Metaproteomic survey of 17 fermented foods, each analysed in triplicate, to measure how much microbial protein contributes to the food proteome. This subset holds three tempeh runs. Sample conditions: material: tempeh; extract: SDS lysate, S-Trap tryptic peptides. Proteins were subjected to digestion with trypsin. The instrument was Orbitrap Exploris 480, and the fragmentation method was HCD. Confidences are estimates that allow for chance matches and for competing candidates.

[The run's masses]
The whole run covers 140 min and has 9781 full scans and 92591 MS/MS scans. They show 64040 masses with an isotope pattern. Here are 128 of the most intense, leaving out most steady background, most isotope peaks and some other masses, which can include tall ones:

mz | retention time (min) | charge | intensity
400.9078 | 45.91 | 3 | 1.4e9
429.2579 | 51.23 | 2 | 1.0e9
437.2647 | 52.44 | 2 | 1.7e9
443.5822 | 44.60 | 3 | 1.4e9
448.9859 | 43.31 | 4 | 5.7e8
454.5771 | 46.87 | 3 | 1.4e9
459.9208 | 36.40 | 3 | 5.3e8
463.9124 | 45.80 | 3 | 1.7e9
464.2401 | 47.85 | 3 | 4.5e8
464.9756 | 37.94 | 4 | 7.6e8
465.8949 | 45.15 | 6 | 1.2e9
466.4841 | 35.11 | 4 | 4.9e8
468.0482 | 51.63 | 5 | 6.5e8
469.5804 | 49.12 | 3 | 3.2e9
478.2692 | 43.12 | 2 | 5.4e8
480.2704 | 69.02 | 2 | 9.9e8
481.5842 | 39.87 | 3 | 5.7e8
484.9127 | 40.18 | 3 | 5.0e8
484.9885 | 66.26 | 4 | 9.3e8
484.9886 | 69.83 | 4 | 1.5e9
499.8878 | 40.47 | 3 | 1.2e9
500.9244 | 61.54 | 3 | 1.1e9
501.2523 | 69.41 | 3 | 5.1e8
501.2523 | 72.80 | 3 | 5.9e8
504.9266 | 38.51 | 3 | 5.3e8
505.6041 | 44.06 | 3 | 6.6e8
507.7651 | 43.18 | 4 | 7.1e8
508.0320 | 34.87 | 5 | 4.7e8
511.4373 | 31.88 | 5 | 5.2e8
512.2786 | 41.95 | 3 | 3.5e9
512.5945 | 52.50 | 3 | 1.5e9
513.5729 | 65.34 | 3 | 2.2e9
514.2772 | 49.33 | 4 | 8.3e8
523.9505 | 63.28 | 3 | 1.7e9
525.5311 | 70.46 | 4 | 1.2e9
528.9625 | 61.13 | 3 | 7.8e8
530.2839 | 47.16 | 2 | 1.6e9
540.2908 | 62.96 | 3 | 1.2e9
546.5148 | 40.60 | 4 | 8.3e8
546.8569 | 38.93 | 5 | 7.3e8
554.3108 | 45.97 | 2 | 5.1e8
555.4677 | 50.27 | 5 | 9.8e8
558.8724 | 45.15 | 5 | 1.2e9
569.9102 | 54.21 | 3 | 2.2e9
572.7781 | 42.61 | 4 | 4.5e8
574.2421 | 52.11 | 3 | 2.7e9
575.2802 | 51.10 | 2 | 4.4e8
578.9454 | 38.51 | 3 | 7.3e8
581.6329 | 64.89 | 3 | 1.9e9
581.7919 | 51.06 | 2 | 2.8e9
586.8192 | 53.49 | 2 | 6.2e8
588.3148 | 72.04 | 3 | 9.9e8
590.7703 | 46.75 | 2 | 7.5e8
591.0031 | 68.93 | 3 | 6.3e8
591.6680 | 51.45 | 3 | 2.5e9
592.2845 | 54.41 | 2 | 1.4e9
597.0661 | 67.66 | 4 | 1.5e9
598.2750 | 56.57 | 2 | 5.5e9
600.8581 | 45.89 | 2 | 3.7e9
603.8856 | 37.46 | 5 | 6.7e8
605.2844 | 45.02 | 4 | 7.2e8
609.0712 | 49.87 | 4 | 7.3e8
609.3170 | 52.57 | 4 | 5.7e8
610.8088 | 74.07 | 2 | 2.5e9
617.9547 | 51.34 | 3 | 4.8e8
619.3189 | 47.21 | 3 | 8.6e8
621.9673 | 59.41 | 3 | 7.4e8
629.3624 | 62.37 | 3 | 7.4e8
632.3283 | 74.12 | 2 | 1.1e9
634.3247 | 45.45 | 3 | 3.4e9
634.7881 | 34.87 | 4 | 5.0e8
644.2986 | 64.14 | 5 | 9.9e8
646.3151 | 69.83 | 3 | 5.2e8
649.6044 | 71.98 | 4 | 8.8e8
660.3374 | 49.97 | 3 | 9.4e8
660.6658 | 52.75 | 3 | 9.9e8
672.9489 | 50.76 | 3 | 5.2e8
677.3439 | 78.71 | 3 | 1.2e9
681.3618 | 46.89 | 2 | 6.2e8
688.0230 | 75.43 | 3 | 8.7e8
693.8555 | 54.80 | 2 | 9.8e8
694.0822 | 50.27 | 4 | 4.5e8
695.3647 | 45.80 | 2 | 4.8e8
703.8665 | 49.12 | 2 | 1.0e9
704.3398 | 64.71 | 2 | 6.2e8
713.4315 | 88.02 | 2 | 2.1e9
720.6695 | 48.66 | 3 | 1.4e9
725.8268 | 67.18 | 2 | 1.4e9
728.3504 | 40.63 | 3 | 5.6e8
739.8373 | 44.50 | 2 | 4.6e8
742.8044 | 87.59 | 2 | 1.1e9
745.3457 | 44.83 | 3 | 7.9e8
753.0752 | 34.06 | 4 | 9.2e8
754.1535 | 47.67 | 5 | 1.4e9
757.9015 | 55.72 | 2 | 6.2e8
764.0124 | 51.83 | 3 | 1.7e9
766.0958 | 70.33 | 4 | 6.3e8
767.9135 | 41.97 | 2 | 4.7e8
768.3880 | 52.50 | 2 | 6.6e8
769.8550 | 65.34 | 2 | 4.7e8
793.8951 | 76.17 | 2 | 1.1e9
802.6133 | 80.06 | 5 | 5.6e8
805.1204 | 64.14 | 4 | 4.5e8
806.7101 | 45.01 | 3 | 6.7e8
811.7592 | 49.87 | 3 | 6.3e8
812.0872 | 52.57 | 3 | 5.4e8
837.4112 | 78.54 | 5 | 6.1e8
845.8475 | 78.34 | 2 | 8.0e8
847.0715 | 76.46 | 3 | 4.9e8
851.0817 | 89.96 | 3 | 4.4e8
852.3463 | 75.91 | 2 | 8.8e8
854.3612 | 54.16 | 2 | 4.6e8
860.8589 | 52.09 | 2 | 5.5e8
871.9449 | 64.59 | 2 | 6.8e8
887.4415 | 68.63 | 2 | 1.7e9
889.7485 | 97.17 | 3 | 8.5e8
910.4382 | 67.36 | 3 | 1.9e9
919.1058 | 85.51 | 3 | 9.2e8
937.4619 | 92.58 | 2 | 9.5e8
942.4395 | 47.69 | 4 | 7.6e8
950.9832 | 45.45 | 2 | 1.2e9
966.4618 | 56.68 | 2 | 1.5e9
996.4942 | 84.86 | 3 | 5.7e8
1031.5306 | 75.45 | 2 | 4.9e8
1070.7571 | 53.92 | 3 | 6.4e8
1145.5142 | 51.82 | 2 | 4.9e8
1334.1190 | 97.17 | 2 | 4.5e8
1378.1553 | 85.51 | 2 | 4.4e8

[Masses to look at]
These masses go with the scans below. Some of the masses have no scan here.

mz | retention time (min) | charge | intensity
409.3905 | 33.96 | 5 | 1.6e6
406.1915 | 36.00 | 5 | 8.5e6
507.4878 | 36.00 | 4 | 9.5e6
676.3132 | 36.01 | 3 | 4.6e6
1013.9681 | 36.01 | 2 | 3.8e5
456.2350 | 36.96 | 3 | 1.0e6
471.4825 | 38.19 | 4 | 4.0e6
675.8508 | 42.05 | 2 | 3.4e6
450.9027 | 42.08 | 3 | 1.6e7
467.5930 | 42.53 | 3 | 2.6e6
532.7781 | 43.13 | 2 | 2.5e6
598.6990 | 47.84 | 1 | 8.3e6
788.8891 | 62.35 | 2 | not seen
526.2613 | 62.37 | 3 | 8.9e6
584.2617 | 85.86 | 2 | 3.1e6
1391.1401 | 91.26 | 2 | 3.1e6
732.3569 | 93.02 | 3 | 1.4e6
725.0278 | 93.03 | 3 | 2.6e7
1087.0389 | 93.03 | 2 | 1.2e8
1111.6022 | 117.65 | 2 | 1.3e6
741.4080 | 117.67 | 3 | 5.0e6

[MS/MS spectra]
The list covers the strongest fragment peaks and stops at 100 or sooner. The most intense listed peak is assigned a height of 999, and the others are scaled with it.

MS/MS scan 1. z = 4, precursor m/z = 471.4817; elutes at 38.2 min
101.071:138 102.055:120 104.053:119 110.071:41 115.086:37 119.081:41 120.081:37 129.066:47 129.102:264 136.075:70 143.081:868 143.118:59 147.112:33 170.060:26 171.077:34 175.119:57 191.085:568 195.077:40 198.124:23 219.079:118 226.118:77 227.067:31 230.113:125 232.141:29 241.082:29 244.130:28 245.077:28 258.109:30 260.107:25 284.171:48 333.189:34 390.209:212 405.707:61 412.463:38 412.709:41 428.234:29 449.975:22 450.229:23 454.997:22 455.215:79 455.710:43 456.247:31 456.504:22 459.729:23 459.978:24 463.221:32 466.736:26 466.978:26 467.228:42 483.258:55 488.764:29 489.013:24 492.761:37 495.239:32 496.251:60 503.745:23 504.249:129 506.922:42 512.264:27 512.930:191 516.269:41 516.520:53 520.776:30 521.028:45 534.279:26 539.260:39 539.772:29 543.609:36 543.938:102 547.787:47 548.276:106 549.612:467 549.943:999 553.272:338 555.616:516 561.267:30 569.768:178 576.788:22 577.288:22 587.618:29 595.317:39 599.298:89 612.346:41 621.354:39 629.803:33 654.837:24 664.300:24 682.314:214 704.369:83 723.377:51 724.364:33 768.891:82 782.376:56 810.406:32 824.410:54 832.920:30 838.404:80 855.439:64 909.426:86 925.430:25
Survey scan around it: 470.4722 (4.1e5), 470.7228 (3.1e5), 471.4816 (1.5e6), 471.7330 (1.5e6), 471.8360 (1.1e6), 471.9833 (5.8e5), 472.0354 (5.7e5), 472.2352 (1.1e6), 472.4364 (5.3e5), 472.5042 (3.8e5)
Suggested sequence: SMQEVRVQDKEYGTGR (0.99)
Peak labels:
191.085 a2
555.616 y14^3
553.272 y5
682.314 y6
390.209 y4
512.930 y13^3
101.071 imm. Q
102.055 imm. E
104.053 imm. M
219.079 b2
599.298 y15^3
704.369 y12^2
768.891 y13^2
136.075 imm. Y
405.707 y7^2
175.119 y1
824.410 y14-NH3^2
467.228 p-NH3^4
333.189 y3
810.406 y7
463.221 y8^2
832.920 y14^2
232.141 y2
466.978 p-H2O^4
925.430 y8
654.837 y11^2
664.300 y6-H2O
577.288 y10^2+i
576.788 y10^2

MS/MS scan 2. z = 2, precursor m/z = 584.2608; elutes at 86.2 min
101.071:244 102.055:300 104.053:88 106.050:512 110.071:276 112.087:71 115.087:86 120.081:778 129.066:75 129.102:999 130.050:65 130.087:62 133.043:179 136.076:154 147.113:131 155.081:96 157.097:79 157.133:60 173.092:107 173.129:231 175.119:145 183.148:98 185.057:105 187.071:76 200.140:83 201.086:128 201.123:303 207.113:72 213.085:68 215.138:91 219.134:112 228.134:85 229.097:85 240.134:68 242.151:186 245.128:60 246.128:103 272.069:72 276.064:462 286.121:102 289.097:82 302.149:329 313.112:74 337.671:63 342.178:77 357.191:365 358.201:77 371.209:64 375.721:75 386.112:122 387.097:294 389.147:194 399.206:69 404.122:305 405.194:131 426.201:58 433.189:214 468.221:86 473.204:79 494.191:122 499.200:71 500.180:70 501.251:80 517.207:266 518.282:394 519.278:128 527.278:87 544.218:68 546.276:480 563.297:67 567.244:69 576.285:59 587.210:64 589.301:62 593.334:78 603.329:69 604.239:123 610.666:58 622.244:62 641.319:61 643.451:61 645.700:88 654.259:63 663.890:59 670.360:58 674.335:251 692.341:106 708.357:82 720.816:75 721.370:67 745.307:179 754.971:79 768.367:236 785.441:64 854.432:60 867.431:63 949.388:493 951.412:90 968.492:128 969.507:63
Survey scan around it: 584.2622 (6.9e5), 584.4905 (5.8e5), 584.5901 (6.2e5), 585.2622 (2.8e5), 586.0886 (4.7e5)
Suggested sequence: FGPMIQC(+57.02)DLS (0.99)
Peak labels:
120.081 imm. F
106.050 y1
949.388 b8
546.276 b5
518.282 a5
302.149 b3
404.122 int(QC(+57.02)D)
201.123 y2-H2O
517.207 int(IQC(+57.02)D)
674.335 b6
101.071 imm. Q
433.189 b4
389.147 int(C(+57.02)DL)
133.043 imm. C(cam)
405.194 a4
604.239 y5-H2O
494.191 y4
219.134 y2
286.121 int(GPM)
104.053 imm. M
399.206 int(GPMI)
622.244 y5

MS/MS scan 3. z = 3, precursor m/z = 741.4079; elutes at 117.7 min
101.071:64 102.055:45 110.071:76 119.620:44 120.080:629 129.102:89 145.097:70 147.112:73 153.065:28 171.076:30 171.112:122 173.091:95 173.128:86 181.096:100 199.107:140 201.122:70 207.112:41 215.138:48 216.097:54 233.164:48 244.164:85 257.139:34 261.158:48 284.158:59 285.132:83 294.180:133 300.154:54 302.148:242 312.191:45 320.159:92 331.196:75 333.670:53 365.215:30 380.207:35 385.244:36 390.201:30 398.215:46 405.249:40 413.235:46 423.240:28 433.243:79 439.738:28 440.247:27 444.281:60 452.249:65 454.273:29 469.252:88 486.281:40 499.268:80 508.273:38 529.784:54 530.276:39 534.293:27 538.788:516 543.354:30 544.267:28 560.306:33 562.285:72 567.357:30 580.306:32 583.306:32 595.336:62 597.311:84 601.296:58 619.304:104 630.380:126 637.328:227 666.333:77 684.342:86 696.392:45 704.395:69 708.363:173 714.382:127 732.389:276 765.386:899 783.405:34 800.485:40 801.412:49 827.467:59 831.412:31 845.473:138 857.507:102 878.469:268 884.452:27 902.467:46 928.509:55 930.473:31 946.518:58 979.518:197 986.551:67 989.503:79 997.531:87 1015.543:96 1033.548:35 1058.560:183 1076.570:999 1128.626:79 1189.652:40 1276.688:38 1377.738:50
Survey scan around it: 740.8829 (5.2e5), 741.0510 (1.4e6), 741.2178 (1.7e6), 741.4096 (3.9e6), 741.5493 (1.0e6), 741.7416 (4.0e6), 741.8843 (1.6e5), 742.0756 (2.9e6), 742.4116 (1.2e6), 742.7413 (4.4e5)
Suggested sequence: ATFLEGIITSLPTLGAGQSAFK (0.99)
Peak labels:
1076.570 y11
765.386 y8
120.080 imm. F
538.788 y11^2
732.389 b7
878.469 y9
302.148 b3-H2O
637.328 y6
979.518 y10
1058.560 y11-H2O
708.363 y7
199.107 int(PT)
845.473 b8
294.180 y2
714.382 b7-H2O
171.112 int(GI)
619.304 b6
181.096 int(PT-H2O)
1015.543 b10-H2O
173.091 b2
320.159 b3
129.102 y1-H2O
173.128 int(SL-CO)
1128.626 b11-H2O
433.243 b4
147.112 y1
562.285 b5
145.097 a2
201.122 int(SL)
704.395 a7
452.249 y4
101.071 imm. Q
827.467 b8-H2O
946.518 b9
601.296 b6-H2O
928.509 b9-H2O
216.097 int(QS)
529.784 y11-H2O^2
300.154 int(LEG)
1377.738 y14
233.164 int(FL-CO)
261.158 int(FL)
215.138 int(IT)
413.235 int(LEGI)
102.055 imm. E
312.191 int(LPT)
405.249 a4
1189.652 y12
530.276 y11-NH3^2
1276.688 y13
385.244 int(GIIT)
1033.548 b10
580.306 y5
365.215 y3
390.201 int(FLE)
439.738 y9^2
440.247 int(PTLGA)
534.293 a5
Probably mixed in: HFLAQSFNTNEDIAEKLQSPDDERKQIVTVEGGLSVISPK/6 at m/z 740.88, with y2 244.164, b2 285.132, y3 331.196, b3 398.215, y4 444.281, b4 469.252, b5 597.311, y6 630.380, b6 684.342, y8 800.485, b7 831.412, y9 857.507, y10 986.551

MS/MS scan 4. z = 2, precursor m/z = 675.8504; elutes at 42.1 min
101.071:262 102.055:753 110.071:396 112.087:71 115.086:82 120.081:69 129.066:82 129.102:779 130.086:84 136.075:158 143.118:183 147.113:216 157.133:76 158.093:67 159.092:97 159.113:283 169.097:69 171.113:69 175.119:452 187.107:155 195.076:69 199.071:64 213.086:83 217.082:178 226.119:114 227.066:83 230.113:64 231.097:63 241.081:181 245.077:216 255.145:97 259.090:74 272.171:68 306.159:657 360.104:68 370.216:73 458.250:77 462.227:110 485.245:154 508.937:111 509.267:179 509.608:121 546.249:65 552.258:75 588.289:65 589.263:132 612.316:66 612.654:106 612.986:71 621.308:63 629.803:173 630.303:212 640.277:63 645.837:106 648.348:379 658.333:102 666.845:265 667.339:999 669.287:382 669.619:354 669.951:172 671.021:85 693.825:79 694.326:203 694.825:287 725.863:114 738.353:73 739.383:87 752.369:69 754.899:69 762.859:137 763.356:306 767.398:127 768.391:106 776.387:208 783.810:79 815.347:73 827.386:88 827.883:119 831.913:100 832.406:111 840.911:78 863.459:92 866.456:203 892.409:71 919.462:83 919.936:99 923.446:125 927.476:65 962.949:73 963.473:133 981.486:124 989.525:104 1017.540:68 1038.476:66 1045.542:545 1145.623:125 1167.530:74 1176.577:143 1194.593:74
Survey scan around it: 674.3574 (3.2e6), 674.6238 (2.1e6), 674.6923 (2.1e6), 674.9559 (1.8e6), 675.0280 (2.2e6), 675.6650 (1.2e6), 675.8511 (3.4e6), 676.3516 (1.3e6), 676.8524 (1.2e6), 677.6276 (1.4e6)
Suggested sequence: GGVRDVGKFEMR (0.90)
Peak labels:
667.339 p-NH3^2
102.055 imm. E
306.159 y2
1045.542 b10
175.119 y1
666.845 p-H2O^2
866.456 y7
485.245 b5
1176.577 b11
963.473 y8-H2O
767.398 y6
981.486 y8
370.216 b4
112.087 imm. R-NH3
120.081 imm. F
1017.540 a10
158.093 y1-NH3

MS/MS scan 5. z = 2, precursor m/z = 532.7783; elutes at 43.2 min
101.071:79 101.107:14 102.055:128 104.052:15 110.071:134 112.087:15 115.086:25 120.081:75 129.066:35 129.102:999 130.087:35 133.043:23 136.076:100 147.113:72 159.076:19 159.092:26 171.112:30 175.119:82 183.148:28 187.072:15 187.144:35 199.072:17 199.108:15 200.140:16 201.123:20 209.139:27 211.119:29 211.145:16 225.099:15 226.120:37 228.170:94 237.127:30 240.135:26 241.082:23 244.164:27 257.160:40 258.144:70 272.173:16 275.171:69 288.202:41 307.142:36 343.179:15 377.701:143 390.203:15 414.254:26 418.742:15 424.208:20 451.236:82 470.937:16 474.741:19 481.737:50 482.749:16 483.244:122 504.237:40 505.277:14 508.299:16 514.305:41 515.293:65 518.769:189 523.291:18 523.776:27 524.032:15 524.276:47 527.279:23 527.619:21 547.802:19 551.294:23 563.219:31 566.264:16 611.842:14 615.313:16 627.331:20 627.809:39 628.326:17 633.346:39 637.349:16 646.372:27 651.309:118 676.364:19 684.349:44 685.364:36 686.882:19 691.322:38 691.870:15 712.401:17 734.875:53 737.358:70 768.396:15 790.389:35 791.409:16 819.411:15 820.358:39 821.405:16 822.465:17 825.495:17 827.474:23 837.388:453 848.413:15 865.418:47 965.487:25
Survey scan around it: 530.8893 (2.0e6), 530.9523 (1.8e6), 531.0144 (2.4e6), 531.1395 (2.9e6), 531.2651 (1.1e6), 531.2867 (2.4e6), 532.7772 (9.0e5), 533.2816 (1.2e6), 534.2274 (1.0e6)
Suggested sequence: VKWFNDQK (0.99)
Peak labels:
129.102 y1-H2O
837.388 y6
483.244 y7^2
651.309 y5
228.170 b2
101.071 imm. Q
120.081 imm. F
147.113 y1
258.144 y2-NH3
275.171 y2
257.160 y2-H2O
504.237 y4
820.358 y6-NH3
130.087 y1-NH3
790.389 b6
523.776 p-H2O^2
159.092 imm. W
414.254 b3
965.487 y7
211.145 b2-NH3
390.203 y3
101.107 imm. K

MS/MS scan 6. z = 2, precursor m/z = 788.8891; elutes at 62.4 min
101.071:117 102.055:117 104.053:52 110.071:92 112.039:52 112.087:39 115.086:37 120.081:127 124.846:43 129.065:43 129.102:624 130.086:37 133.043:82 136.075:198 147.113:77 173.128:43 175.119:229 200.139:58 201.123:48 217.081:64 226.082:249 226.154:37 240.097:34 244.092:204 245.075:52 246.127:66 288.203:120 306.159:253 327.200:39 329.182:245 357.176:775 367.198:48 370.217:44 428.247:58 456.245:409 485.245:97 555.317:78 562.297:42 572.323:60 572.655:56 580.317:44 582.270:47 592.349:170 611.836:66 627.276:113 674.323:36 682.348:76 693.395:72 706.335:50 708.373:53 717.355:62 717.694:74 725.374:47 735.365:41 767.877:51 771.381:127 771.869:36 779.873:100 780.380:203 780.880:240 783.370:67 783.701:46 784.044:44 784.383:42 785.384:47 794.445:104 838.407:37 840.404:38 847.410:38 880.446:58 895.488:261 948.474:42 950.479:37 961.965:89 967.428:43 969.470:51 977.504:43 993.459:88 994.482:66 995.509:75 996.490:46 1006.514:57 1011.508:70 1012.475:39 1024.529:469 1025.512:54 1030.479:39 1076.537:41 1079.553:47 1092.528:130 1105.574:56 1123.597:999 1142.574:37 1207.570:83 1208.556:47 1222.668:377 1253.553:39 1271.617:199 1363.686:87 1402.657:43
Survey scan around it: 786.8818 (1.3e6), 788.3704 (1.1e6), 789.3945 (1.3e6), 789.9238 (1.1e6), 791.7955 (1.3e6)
Relative to scan 4, this peptide measures about 226.08 Da heavier. The peaks in common include scan 4's b4, b5, y1 and y2. Moved by the same mass: scan 4's b10 to 1271.617, b11 to 1402.657, y6 to 993.459, y7 to 1092.528, y8 to 1207.570.
Suggested sequence: GGVRDVGK(+226.08)FEMR (0.90)
Peak labels:
306.159 y2
780.880 p-NH3^2+i
175.119 y1
780.380 p-NH3^2
1271.617 b10
1092.528 y7
120.081 imm. F
102.055 imm. E
779.873 p-H2O^2
485.245 b5
993.459 y6
1207.570 y8
995.509 b8
104.053 imm. M
582.270 y4
370.217 b4
1402.657 b11
977.504 b8-H2O
112.087 imm. R-NH3
1142.574 b9

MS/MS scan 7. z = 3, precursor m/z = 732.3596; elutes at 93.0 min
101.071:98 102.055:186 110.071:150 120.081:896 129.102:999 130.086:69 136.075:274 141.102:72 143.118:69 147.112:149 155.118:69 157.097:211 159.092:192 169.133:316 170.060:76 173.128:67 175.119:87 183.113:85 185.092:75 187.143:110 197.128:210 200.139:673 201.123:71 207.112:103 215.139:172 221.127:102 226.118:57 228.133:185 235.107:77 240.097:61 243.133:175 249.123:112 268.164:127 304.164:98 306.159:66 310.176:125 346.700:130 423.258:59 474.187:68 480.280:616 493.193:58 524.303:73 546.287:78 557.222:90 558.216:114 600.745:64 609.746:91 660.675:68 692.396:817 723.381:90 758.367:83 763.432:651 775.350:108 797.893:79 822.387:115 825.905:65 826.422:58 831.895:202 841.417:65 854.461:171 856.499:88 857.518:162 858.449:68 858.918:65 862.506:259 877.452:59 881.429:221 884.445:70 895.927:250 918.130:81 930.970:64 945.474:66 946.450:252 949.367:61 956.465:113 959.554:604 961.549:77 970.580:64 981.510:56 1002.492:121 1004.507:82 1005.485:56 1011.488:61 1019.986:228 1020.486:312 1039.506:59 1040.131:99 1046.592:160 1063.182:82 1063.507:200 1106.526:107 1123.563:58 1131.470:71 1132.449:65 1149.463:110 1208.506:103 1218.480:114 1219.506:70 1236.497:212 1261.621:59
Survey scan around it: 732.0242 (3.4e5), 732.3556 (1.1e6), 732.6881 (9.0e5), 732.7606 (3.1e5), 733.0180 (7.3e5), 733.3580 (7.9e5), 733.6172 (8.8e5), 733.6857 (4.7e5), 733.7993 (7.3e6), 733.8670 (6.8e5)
Suggested sequence: GVFTFEDETTSPVAPATLYK and a sodium ion in place of a proton (+21.982 Da), position not fixed by the fragments (0.90)
Peak labels:
129.102 a2
120.081 imm. F
692.396 y6
763.432 y7
480.280 y9^2
959.554 y9
169.133 int(PV-CO)
1020.486 y18^2+i
136.075 imm. Y
862.506 y8
946.450 y17^2
895.927 y16^2
1019.986 y18^2
1236.497 b11
157.097 b2
197.128 int(PV)
102.055 imm. E
215.139 int(TL)
1046.592 y10
147.112 y1
346.700 y6^2
268.164 int(PVA)
310.176 y2
822.387 y15^2
1218.480 b11-H2O
249.123 int(FT)
187.143 int(TL-CO)
1149.463 b10
1208.506 a11
221.127 int(FT-CO)
304.164 b3
546.287 int(PATLY)
185.092 int(SP)
524.303 y4
1131.470 b10-H2O
130.086 y1-NH3
423.258 y3

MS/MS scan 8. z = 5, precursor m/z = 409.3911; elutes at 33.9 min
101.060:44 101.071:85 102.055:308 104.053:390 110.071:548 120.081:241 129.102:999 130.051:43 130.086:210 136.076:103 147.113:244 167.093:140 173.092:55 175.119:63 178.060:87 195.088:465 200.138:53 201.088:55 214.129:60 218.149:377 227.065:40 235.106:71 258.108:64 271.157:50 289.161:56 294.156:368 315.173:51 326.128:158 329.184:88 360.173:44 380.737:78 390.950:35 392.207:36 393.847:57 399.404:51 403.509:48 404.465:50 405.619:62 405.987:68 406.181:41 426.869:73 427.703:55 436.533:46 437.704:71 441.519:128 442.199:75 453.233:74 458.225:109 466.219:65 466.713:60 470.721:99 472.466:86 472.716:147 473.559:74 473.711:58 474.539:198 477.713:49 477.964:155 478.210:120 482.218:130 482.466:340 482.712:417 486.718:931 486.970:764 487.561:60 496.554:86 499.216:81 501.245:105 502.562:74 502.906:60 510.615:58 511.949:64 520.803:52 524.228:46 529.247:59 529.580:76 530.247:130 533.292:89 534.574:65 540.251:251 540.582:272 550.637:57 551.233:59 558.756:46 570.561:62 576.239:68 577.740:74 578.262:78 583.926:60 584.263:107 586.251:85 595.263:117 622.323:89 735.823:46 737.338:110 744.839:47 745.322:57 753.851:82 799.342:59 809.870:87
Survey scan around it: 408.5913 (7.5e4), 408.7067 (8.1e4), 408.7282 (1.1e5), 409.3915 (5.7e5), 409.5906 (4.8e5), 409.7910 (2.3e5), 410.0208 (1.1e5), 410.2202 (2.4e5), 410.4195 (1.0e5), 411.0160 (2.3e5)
Suggested sequence: VGHM(+15.99)PSTKEEGHDFQEAK (0.65); alternatively VGHMP(+15.99)STKEEGHDFQEAK (0.35)
Peak labels for the leading candidate:
129.102 a2
110.071 imm. H
104.053 imm. M
218.149 y2
294.156 b3
102.055 imm. E
147.113 y1
120.081 imm. F
130.086 y1-NH3
474.539 b13^3
595.263 y10^2
737.338 y6
458.225 y4-NH3
584.263 y15^3+i
622.323 y5
329.184 y3-H2O
586.251 y10-H2O^2
101.071 imm. Q
473.559 y12^3
502.562 y13^3
437.704 y7^2
405.987 p-NH3^5
466.219 y8^2
583.926 y15^3
200.138 y2-H2O
744.839 y13-NH3^2
360.173 y6-H2O^2

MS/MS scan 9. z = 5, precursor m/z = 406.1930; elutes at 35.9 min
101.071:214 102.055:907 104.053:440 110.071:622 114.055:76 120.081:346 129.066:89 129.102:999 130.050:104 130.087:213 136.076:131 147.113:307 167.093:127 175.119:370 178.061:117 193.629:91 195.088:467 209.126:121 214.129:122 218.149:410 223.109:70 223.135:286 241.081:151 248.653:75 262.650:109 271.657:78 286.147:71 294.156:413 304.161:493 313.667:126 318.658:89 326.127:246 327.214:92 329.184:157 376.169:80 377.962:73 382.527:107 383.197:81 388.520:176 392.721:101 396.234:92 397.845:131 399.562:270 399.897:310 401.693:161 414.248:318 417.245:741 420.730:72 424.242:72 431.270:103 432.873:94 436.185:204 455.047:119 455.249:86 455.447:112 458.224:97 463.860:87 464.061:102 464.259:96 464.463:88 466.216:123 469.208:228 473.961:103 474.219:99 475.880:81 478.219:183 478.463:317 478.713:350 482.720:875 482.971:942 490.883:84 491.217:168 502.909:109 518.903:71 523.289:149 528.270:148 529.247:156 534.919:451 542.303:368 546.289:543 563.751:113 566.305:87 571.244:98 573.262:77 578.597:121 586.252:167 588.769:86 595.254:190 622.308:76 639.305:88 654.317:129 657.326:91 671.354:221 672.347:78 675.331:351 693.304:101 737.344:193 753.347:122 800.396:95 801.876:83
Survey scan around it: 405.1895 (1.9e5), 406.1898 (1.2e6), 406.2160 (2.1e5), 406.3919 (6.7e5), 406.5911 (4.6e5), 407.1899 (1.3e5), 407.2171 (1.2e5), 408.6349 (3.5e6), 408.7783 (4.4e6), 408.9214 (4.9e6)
Suggested sequence: VGHMPSTKEEGHDFQEAK (0.99)
Peak labels:
129.102 a2
102.055 imm. E
110.071 imm. H
534.919 y14^3
104.053 imm. M
294.156 b3
218.149 y2
120.081 imm. F
147.113 y1
326.127 int(GHM)
469.208 b13^3
101.071 imm. Q
130.087 y1-NH3
737.344 y6
595.254 y10^2
586.252 y10-H2O^2
329.184 y3-H2O
466.216 y8^2
753.347 y13^2
578.597 y15^3
458.224 y4-NH3
801.876 y14^2

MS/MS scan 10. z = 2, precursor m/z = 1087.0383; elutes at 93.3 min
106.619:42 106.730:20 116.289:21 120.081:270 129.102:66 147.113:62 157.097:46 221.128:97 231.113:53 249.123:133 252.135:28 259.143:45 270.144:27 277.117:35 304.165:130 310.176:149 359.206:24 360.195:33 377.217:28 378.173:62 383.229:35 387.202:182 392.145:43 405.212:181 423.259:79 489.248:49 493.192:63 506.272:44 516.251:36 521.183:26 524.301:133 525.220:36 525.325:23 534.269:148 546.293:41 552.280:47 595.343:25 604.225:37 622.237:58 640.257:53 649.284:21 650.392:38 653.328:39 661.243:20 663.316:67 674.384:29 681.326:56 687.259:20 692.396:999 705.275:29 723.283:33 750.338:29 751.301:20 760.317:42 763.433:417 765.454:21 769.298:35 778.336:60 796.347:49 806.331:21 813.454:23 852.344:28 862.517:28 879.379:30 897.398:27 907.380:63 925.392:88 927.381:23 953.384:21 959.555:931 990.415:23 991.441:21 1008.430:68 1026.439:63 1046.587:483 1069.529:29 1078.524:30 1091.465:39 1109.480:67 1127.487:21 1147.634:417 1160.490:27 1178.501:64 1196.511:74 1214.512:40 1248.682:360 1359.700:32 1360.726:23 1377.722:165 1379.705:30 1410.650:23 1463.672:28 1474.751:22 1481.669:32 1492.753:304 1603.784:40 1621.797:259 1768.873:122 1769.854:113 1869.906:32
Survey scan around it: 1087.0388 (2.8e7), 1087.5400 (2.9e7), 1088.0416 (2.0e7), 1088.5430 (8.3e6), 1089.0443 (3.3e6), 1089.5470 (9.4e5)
Relative to scan 7, this peptide measures about 21.99 Da lighter. Shared peaks include scan 7's y1, y2, y3, y4, y6, y7, y9 and y10. Shifted by that mass: that scan's b10 to 1127.487, b11 to 1214.512.
Suggested sequence: GVFTFEDETTSPVAPATLYK (0.99)
Peak labels:
692.396 y6
959.555 y9
1046.587 y10
1147.634 y11
763.433 y7
1248.682 y12
1492.753 y14
120.081 imm. F
1621.797 y15
387.202 b4-H2O
405.212 b4
1377.722 y13
310.176 y2
534.269 b5-H2O
249.123 int(FT)
524.301 y4
304.165 b3
1768.873 y16
221.128 int(FT-CO)
925.392 b8
423.259 y3
1196.511 b11-H2O
1008.430 b9-H2O
663.316 b6-H2O
1109.480 b10-H2O
129.102 a2
1026.439 b9
493.192 int(TFED)
907.380 b8-H2O
147.113 y1
778.336 b7-H2O
681.326 b6
231.113 int(FT-H2O)
796.347 b7
552.280 b5
157.097 b2
392.145 int(FED)
546.293 int(PATLY)
1603.784 y15-H2O
1214.512 b11
653.328 a6
383.229 int(PATL)
277.117 int(FE)
1869.906 y17
1481.669 b14
1078.524 p-NH3^2
674.384 y6-H2O
1463.672 b14-H2O
377.217 a4
252.135 int(PAT-H2O)
270.144 int(PAT)
897.398 a8
521.183 int(FEDE)
595.343 y5
1410.650 b13
1474.751 y14-H2O
1127.487 b10

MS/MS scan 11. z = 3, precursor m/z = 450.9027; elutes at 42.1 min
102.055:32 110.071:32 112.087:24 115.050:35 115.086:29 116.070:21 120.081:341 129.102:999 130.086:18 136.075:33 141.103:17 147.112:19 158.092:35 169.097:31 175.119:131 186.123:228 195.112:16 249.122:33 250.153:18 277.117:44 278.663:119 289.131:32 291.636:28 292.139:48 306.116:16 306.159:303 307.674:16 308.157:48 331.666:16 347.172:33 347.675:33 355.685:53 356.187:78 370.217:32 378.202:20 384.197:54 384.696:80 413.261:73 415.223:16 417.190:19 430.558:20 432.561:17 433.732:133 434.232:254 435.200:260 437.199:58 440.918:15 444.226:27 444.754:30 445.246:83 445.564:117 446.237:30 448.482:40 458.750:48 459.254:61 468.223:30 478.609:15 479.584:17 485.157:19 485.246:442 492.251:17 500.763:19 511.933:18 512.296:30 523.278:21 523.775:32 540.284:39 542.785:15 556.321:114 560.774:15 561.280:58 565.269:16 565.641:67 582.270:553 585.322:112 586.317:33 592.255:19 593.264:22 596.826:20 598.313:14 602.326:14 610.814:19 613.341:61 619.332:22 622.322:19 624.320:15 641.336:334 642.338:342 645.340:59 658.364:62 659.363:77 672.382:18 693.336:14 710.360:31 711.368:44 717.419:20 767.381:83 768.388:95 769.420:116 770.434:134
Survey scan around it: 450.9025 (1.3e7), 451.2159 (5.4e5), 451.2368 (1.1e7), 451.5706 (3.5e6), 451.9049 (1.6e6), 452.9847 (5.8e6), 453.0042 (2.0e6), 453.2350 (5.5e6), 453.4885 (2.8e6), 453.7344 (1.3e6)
Same neutral mass as scan 4, in a different charge state and at about the same time. Recurring here: scan 4's b4, b5, y1, y2 and y6.
Suggested sequence: GGVRDVGKFEMR (0.99)
Peak labels:
582.270 y4
485.246 b5
120.081 imm. F
641.336 b7
306.159 y2
435.200 y3
186.123 a3
433.732 y7^2
175.119 y1
769.420 b8
767.381 y6
613.341 a7
384.197 y6^2
355.685 y5^2
458.750 b9^2
277.117 int(FE)
158.092 y1-NH3
115.050 b2
347.172 y5-NH3^2
249.122 int(FE-CO)
370.217 b4
289.131 y2-NH3
102.055 imm. E
710.360 y5
468.223 b5-NH3
291.636 y4^2
112.087 imm. R-NH3
523.278 b10^2
417.190 y3-H2O
560.774 y9-NH3^2
624.320 b7-NH3
693.336 y5-NH3

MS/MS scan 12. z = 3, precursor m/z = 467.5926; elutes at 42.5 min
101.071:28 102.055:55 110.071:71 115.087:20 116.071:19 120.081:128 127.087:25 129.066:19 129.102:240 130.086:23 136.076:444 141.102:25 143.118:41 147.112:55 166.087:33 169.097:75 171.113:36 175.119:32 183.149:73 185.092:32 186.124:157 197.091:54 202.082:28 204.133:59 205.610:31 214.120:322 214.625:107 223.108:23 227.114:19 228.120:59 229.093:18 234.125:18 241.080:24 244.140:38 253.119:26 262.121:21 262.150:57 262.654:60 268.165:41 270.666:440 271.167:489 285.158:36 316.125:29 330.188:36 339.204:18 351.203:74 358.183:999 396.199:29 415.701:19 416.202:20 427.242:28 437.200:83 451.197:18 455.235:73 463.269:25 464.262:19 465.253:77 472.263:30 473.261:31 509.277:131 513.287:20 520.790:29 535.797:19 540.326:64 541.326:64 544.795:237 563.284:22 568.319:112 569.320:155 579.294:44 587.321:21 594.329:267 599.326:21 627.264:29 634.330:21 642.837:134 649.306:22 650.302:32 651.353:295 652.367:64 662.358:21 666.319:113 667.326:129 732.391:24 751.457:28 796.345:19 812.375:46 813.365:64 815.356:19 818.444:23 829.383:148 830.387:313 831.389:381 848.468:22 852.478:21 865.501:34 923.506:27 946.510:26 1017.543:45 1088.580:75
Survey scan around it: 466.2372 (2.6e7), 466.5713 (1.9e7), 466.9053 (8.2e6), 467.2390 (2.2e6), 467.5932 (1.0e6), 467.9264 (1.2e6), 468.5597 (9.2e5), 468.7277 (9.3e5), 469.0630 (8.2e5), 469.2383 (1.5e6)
Suggested sequence: VNVAAQRPKPSSF (0.99)
Peak labels:
214.120 b2
651.353 y12^2
594.329 y11^2
544.795 y10^2
186.124 a2
642.837 y12-NH3^2
509.277 y9^2
120.081 imm. F
437.200 y4
465.253 y8-NH3^2
1088.580 y10
197.091 b2-NH3
1017.543 y9
166.087 y1
427.242 int(AAQR)
101.071 imm. Q
253.119 y2
946.510 y8
818.444 y7
662.358 y6
535.797 y10-H2O^2
Probably mixed in: SRNPIYSNNFGK/3 at m/z 466.24, with y1 147.112, y2 204.133, b2 244.140, y3 351.203, b3 358.183, b4 455.235, b5 568.319, y6 666.319, y7 829.383

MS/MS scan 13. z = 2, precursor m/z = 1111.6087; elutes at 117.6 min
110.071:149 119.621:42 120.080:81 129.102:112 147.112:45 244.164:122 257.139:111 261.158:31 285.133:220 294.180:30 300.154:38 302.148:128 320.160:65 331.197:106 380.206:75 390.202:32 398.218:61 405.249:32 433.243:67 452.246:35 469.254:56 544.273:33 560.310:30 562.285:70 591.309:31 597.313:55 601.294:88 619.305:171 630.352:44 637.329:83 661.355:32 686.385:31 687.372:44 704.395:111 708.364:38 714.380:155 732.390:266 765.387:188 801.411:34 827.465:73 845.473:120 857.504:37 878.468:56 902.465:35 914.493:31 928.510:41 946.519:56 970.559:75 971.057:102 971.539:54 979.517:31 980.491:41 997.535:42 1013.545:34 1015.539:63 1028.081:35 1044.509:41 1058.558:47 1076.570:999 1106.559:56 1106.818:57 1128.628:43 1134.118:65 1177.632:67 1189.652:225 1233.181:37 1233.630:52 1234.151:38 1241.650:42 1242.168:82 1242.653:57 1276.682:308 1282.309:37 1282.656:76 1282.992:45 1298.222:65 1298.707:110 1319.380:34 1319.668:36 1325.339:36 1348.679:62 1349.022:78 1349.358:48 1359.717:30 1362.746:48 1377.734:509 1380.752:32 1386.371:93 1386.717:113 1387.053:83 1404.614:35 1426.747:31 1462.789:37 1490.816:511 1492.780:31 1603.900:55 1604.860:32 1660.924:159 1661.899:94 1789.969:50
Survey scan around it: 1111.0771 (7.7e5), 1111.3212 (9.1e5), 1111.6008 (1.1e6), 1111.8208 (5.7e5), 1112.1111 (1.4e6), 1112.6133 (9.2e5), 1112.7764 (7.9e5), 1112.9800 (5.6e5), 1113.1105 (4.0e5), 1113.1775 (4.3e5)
The same neutral mass as scan 3, at another charge and at about the same time. Shared peaks include scan 3's y7, y8, y9, y10, y11, y12, y13 and y14.
Suggested sequence: ATFLEGIITSLPTLGAGQSAFK (0.99)
Peak labels:
1076.570 y11
1490.816 y15
1377.734 y14
1276.682 y13
732.390 b7
1189.652 y12
765.387 y8
619.305 b6
1660.924 y17
714.380 b7-H2O
302.148 b3-H2O
845.473 b8
129.102 y1-H2O
704.395 a7
601.294 b6-H2O
637.329 y6
120.080 imm. F
827.465 b8-H2O
562.285 b5
433.243 b4
320.160 b3
1015.539 b10-H2O
946.519 b9
878.468 y9
1603.900 y16
1789.969 y18
1058.558 y11-H2O
147.112 y1
1128.628 b11-H2O
928.510 b9-H2O
708.364 y7
300.154 int(LEG)
452.246 y4
544.273 b5-H2O
390.202 int(FLE)
405.249 a4
979.517 y10
591.309 a6
261.158 int(FL)
294.180 y2
1359.717 y14-H2O
Probably mixed in: HFLAQSFNTNEDIAEKLQSPDDERKQIVTVEGGLSVISPK/4 at m/z 1110.82, with y2 244.164, b2 285.133, y3 331.197, b3 398.218, b4 469.254, b5 597.313, y9 857.504, b12 1404.614

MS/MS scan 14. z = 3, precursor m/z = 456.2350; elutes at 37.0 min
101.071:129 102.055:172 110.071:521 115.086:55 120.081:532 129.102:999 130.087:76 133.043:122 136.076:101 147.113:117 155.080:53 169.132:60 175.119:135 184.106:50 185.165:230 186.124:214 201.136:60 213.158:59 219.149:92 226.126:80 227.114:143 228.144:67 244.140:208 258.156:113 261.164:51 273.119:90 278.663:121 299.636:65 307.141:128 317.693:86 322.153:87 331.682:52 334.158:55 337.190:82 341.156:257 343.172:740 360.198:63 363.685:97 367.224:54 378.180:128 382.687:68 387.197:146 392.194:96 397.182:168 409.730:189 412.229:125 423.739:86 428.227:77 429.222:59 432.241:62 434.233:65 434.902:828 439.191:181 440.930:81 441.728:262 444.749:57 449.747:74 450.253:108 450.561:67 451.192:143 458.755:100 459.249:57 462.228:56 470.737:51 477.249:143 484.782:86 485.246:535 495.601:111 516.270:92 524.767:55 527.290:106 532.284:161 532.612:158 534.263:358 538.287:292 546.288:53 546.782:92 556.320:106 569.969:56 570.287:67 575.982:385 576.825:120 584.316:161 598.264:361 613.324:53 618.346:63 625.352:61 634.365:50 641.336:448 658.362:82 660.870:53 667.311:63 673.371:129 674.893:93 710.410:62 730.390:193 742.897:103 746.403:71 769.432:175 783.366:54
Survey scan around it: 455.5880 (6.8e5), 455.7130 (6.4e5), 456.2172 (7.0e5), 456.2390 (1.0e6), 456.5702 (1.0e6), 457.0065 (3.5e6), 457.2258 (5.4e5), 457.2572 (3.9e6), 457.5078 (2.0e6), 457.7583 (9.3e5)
Against scan 11, this peptide measures about 16.00 Da heavier. Recurring here: scan 11's b5, b7, b8, b9^2 and y1. Shifted by that mass, divided by the ion's charge: that scan's y2 to 322.153, y3 to 451.192, y4 to 598.264, y4^2 to 299.636, y5^2 to 363.685.
Suggested sequence: GGVRDVGKFEM(+15.99)R (0.99)
Peak labels:
434.902 p-CH4SO^3
485.246 b5
120.081 imm. F
641.336 b7
598.264 y4
534.263 y4-CH4SO
441.728 y7^2
186.124 a3
409.730 y7-CH4SO^2
769.432 b8
102.055 imm. E
584.316 b6
387.197 y3-CH4SO
451.192 y3
175.119 y1
258.156 y2-CH4SO
556.320 a6
458.755 b9^2
363.685 y5^2
392.194 y6^2
322.153 y2
428.227 int(GVRD)
449.747 b9-H2O^2
450.561 p-NH3^3
299.636 y4^2
360.198 y6-CH4SO^2
331.682 y5-CH4SO^2
Probably mixed in: VLQHRVPAGHGPVVAC(+57.02)K/4 at m/z 457.01, with y1 147.113, b2 213.158, y2 307.141, y3 378.180, y4 477.249, y6 673.371, y7 730.390

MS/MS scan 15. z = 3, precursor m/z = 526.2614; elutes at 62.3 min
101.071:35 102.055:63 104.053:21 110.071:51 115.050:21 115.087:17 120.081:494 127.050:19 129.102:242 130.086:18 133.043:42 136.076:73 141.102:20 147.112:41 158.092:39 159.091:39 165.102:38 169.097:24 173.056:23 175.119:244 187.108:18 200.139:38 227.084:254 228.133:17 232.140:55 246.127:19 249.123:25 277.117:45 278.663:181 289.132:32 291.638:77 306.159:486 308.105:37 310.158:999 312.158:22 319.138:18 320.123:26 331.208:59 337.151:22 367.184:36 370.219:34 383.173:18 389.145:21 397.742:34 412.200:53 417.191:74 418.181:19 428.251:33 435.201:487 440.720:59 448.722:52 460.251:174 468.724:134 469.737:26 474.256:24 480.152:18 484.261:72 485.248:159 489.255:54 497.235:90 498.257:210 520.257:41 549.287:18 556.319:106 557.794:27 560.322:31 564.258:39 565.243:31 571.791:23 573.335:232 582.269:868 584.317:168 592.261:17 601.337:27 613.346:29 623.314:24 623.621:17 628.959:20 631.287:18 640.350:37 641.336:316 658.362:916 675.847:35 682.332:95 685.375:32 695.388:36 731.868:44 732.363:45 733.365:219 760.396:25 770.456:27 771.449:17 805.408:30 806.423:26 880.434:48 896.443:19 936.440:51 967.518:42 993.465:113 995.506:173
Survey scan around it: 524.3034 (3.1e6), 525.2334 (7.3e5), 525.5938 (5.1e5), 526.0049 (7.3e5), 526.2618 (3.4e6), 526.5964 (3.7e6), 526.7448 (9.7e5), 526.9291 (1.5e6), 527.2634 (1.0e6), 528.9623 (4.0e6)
Same neutral mass as scan 6, at another charge and at about the same time. The peaks in common include scan 6's b4, b5, b8, y1, y2, y4 and y6.
Suggested sequence: GGVRDVGK(+226.08)FEMR (0.90)
Peak labels:
582.269 y4
120.081 imm. F
435.201 y3
306.159 y2
641.336 b7
175.119 y1
498.257 b8^2
995.506 b8
584.317 b6
485.248 b5
468.724 y5^2
993.465 y6
556.319 a6
682.332 y9^2
497.235 y6^2
291.638 y4^2
417.191 y3-H2O
102.055 imm. E
489.255 b8-H2O^2
412.200 int(GK(+226.08))
936.440 y5
732.363 y10^2+i
277.117 int(FE)
731.868 y10^2
967.518 a8
520.257 p-H2O^3
564.258 y4-H2O
158.092 y1-NH3
370.219 b4
289.132 y2-NH3
565.243 y4-NH3
249.123 int(FE-CO)
571.791 b9^2
104.053 imm. M
115.050 b2
631.287 int(K(+226.08)FE)

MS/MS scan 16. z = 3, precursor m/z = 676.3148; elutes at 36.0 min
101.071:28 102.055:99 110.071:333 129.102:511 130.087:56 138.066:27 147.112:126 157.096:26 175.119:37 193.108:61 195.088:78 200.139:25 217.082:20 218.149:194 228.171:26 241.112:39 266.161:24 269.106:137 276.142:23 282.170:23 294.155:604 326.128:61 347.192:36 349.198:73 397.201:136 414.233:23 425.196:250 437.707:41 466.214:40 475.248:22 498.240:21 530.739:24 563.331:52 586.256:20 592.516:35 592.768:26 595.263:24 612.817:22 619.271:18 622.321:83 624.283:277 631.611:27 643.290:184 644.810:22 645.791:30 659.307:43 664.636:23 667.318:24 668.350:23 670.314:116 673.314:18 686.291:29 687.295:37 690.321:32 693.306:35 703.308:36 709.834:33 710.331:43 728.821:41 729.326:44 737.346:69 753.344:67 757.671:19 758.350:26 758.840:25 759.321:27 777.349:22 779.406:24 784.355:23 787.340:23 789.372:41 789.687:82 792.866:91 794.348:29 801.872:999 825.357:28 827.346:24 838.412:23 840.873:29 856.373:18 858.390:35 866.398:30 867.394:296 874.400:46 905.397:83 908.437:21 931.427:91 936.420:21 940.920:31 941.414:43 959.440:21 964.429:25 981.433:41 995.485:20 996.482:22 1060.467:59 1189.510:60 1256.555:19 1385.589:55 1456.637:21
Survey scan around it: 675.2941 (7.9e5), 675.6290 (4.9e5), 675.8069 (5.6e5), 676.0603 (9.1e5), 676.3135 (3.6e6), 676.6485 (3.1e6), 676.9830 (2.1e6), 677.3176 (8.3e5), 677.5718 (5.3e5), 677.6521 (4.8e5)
The same neutral mass as scan 9, in a different charge state and at about the same time. Recurring here: that scan's b3, y1, y2, y6, y8^2, y10^2, y13^2 and y14^2.
Suggested sequence: VGHMPSTKEEGHDFQEAK (0.99)
Peak labels:
801.872 y14^2
294.155 b3
129.102 a2
110.071 imm. H
867.394 y15^2
624.283 y16^3
425.196 b4
218.149 y2
643.290 y17^3
269.106 int(HM)
397.201 a4
147.112 y1
670.314 p-H2O^3
102.055 imm. E
792.866 y14-H2O^2
931.427 y8
622.321 y5
905.397 b16^2
195.088 int(GH)
737.346 y6
753.344 y13^2
326.128 int(GHM)
1189.510 y10
1060.467 y9
130.087 y1-NH3
874.400 y7
941.414 b17^2+i
710.331 b7
659.307 y11^2
437.707 y7^2
466.214 y8^2
241.112 int(HM-CO)
347.192 y3
703.308 b13^2
858.390 y15-H2O^2
709.834 y12^2
940.920 b17^2
645.791 b12^2
840.873 b15^2
101.071 imm. Q
157.096 b2
200.139 y2-H2O
964.429 y17^2
595.263 y10^2
266.161 a3
530.739 y9^2
414.233 int(PSTK)
838.412 b8
276.142 b3-H2O
475.248 y4
586.256 y10-H2O^2

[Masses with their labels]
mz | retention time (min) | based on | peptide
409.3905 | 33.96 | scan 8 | VGHM(+15.99)PSTKEEGHDFQEAK (site uncertain)
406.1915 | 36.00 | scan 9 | VGHMPSTKEEGHDFQEAK
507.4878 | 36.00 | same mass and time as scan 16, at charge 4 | VGHMPSTKEEGHDFQEAK
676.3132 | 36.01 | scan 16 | VGHMPSTKEEGHDFQEAK
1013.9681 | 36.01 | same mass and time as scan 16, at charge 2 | VGHMPSTKEEGHDFQEAK
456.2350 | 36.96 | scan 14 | GGVRDVGKFEM(+15.99)R
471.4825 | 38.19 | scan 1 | SMQEVRVQDKEYGTGR
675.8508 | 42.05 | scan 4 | GGVRDVGKFEMR
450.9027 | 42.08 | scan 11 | GGVRDVGKFEMR
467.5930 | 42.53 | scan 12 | VNVAAQRPKPSSF
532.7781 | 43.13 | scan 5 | VKWFNDQK
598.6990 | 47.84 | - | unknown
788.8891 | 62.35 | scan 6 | GGVRDVGK(+226.08)FEMR
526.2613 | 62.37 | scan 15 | GGVRDVGK(+226.08)FEMR
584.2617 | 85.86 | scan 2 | FGPMIQC(+57.02)DLS
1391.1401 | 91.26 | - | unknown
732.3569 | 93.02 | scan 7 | GVFTFEDETTSPVAPATLYK, carrying a sodium ion in place of a proton (+21.982 Da) at an undetermined site
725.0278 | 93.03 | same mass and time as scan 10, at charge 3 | GVFTFEDETTSPVAPATLYK
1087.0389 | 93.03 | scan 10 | GVFTFEDETTSPVAPATLYK
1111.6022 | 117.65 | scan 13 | ATFLEGIITSLPTLGAGQSAFK
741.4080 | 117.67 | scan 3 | ATFLEGIITSLPTLGAGQSAFK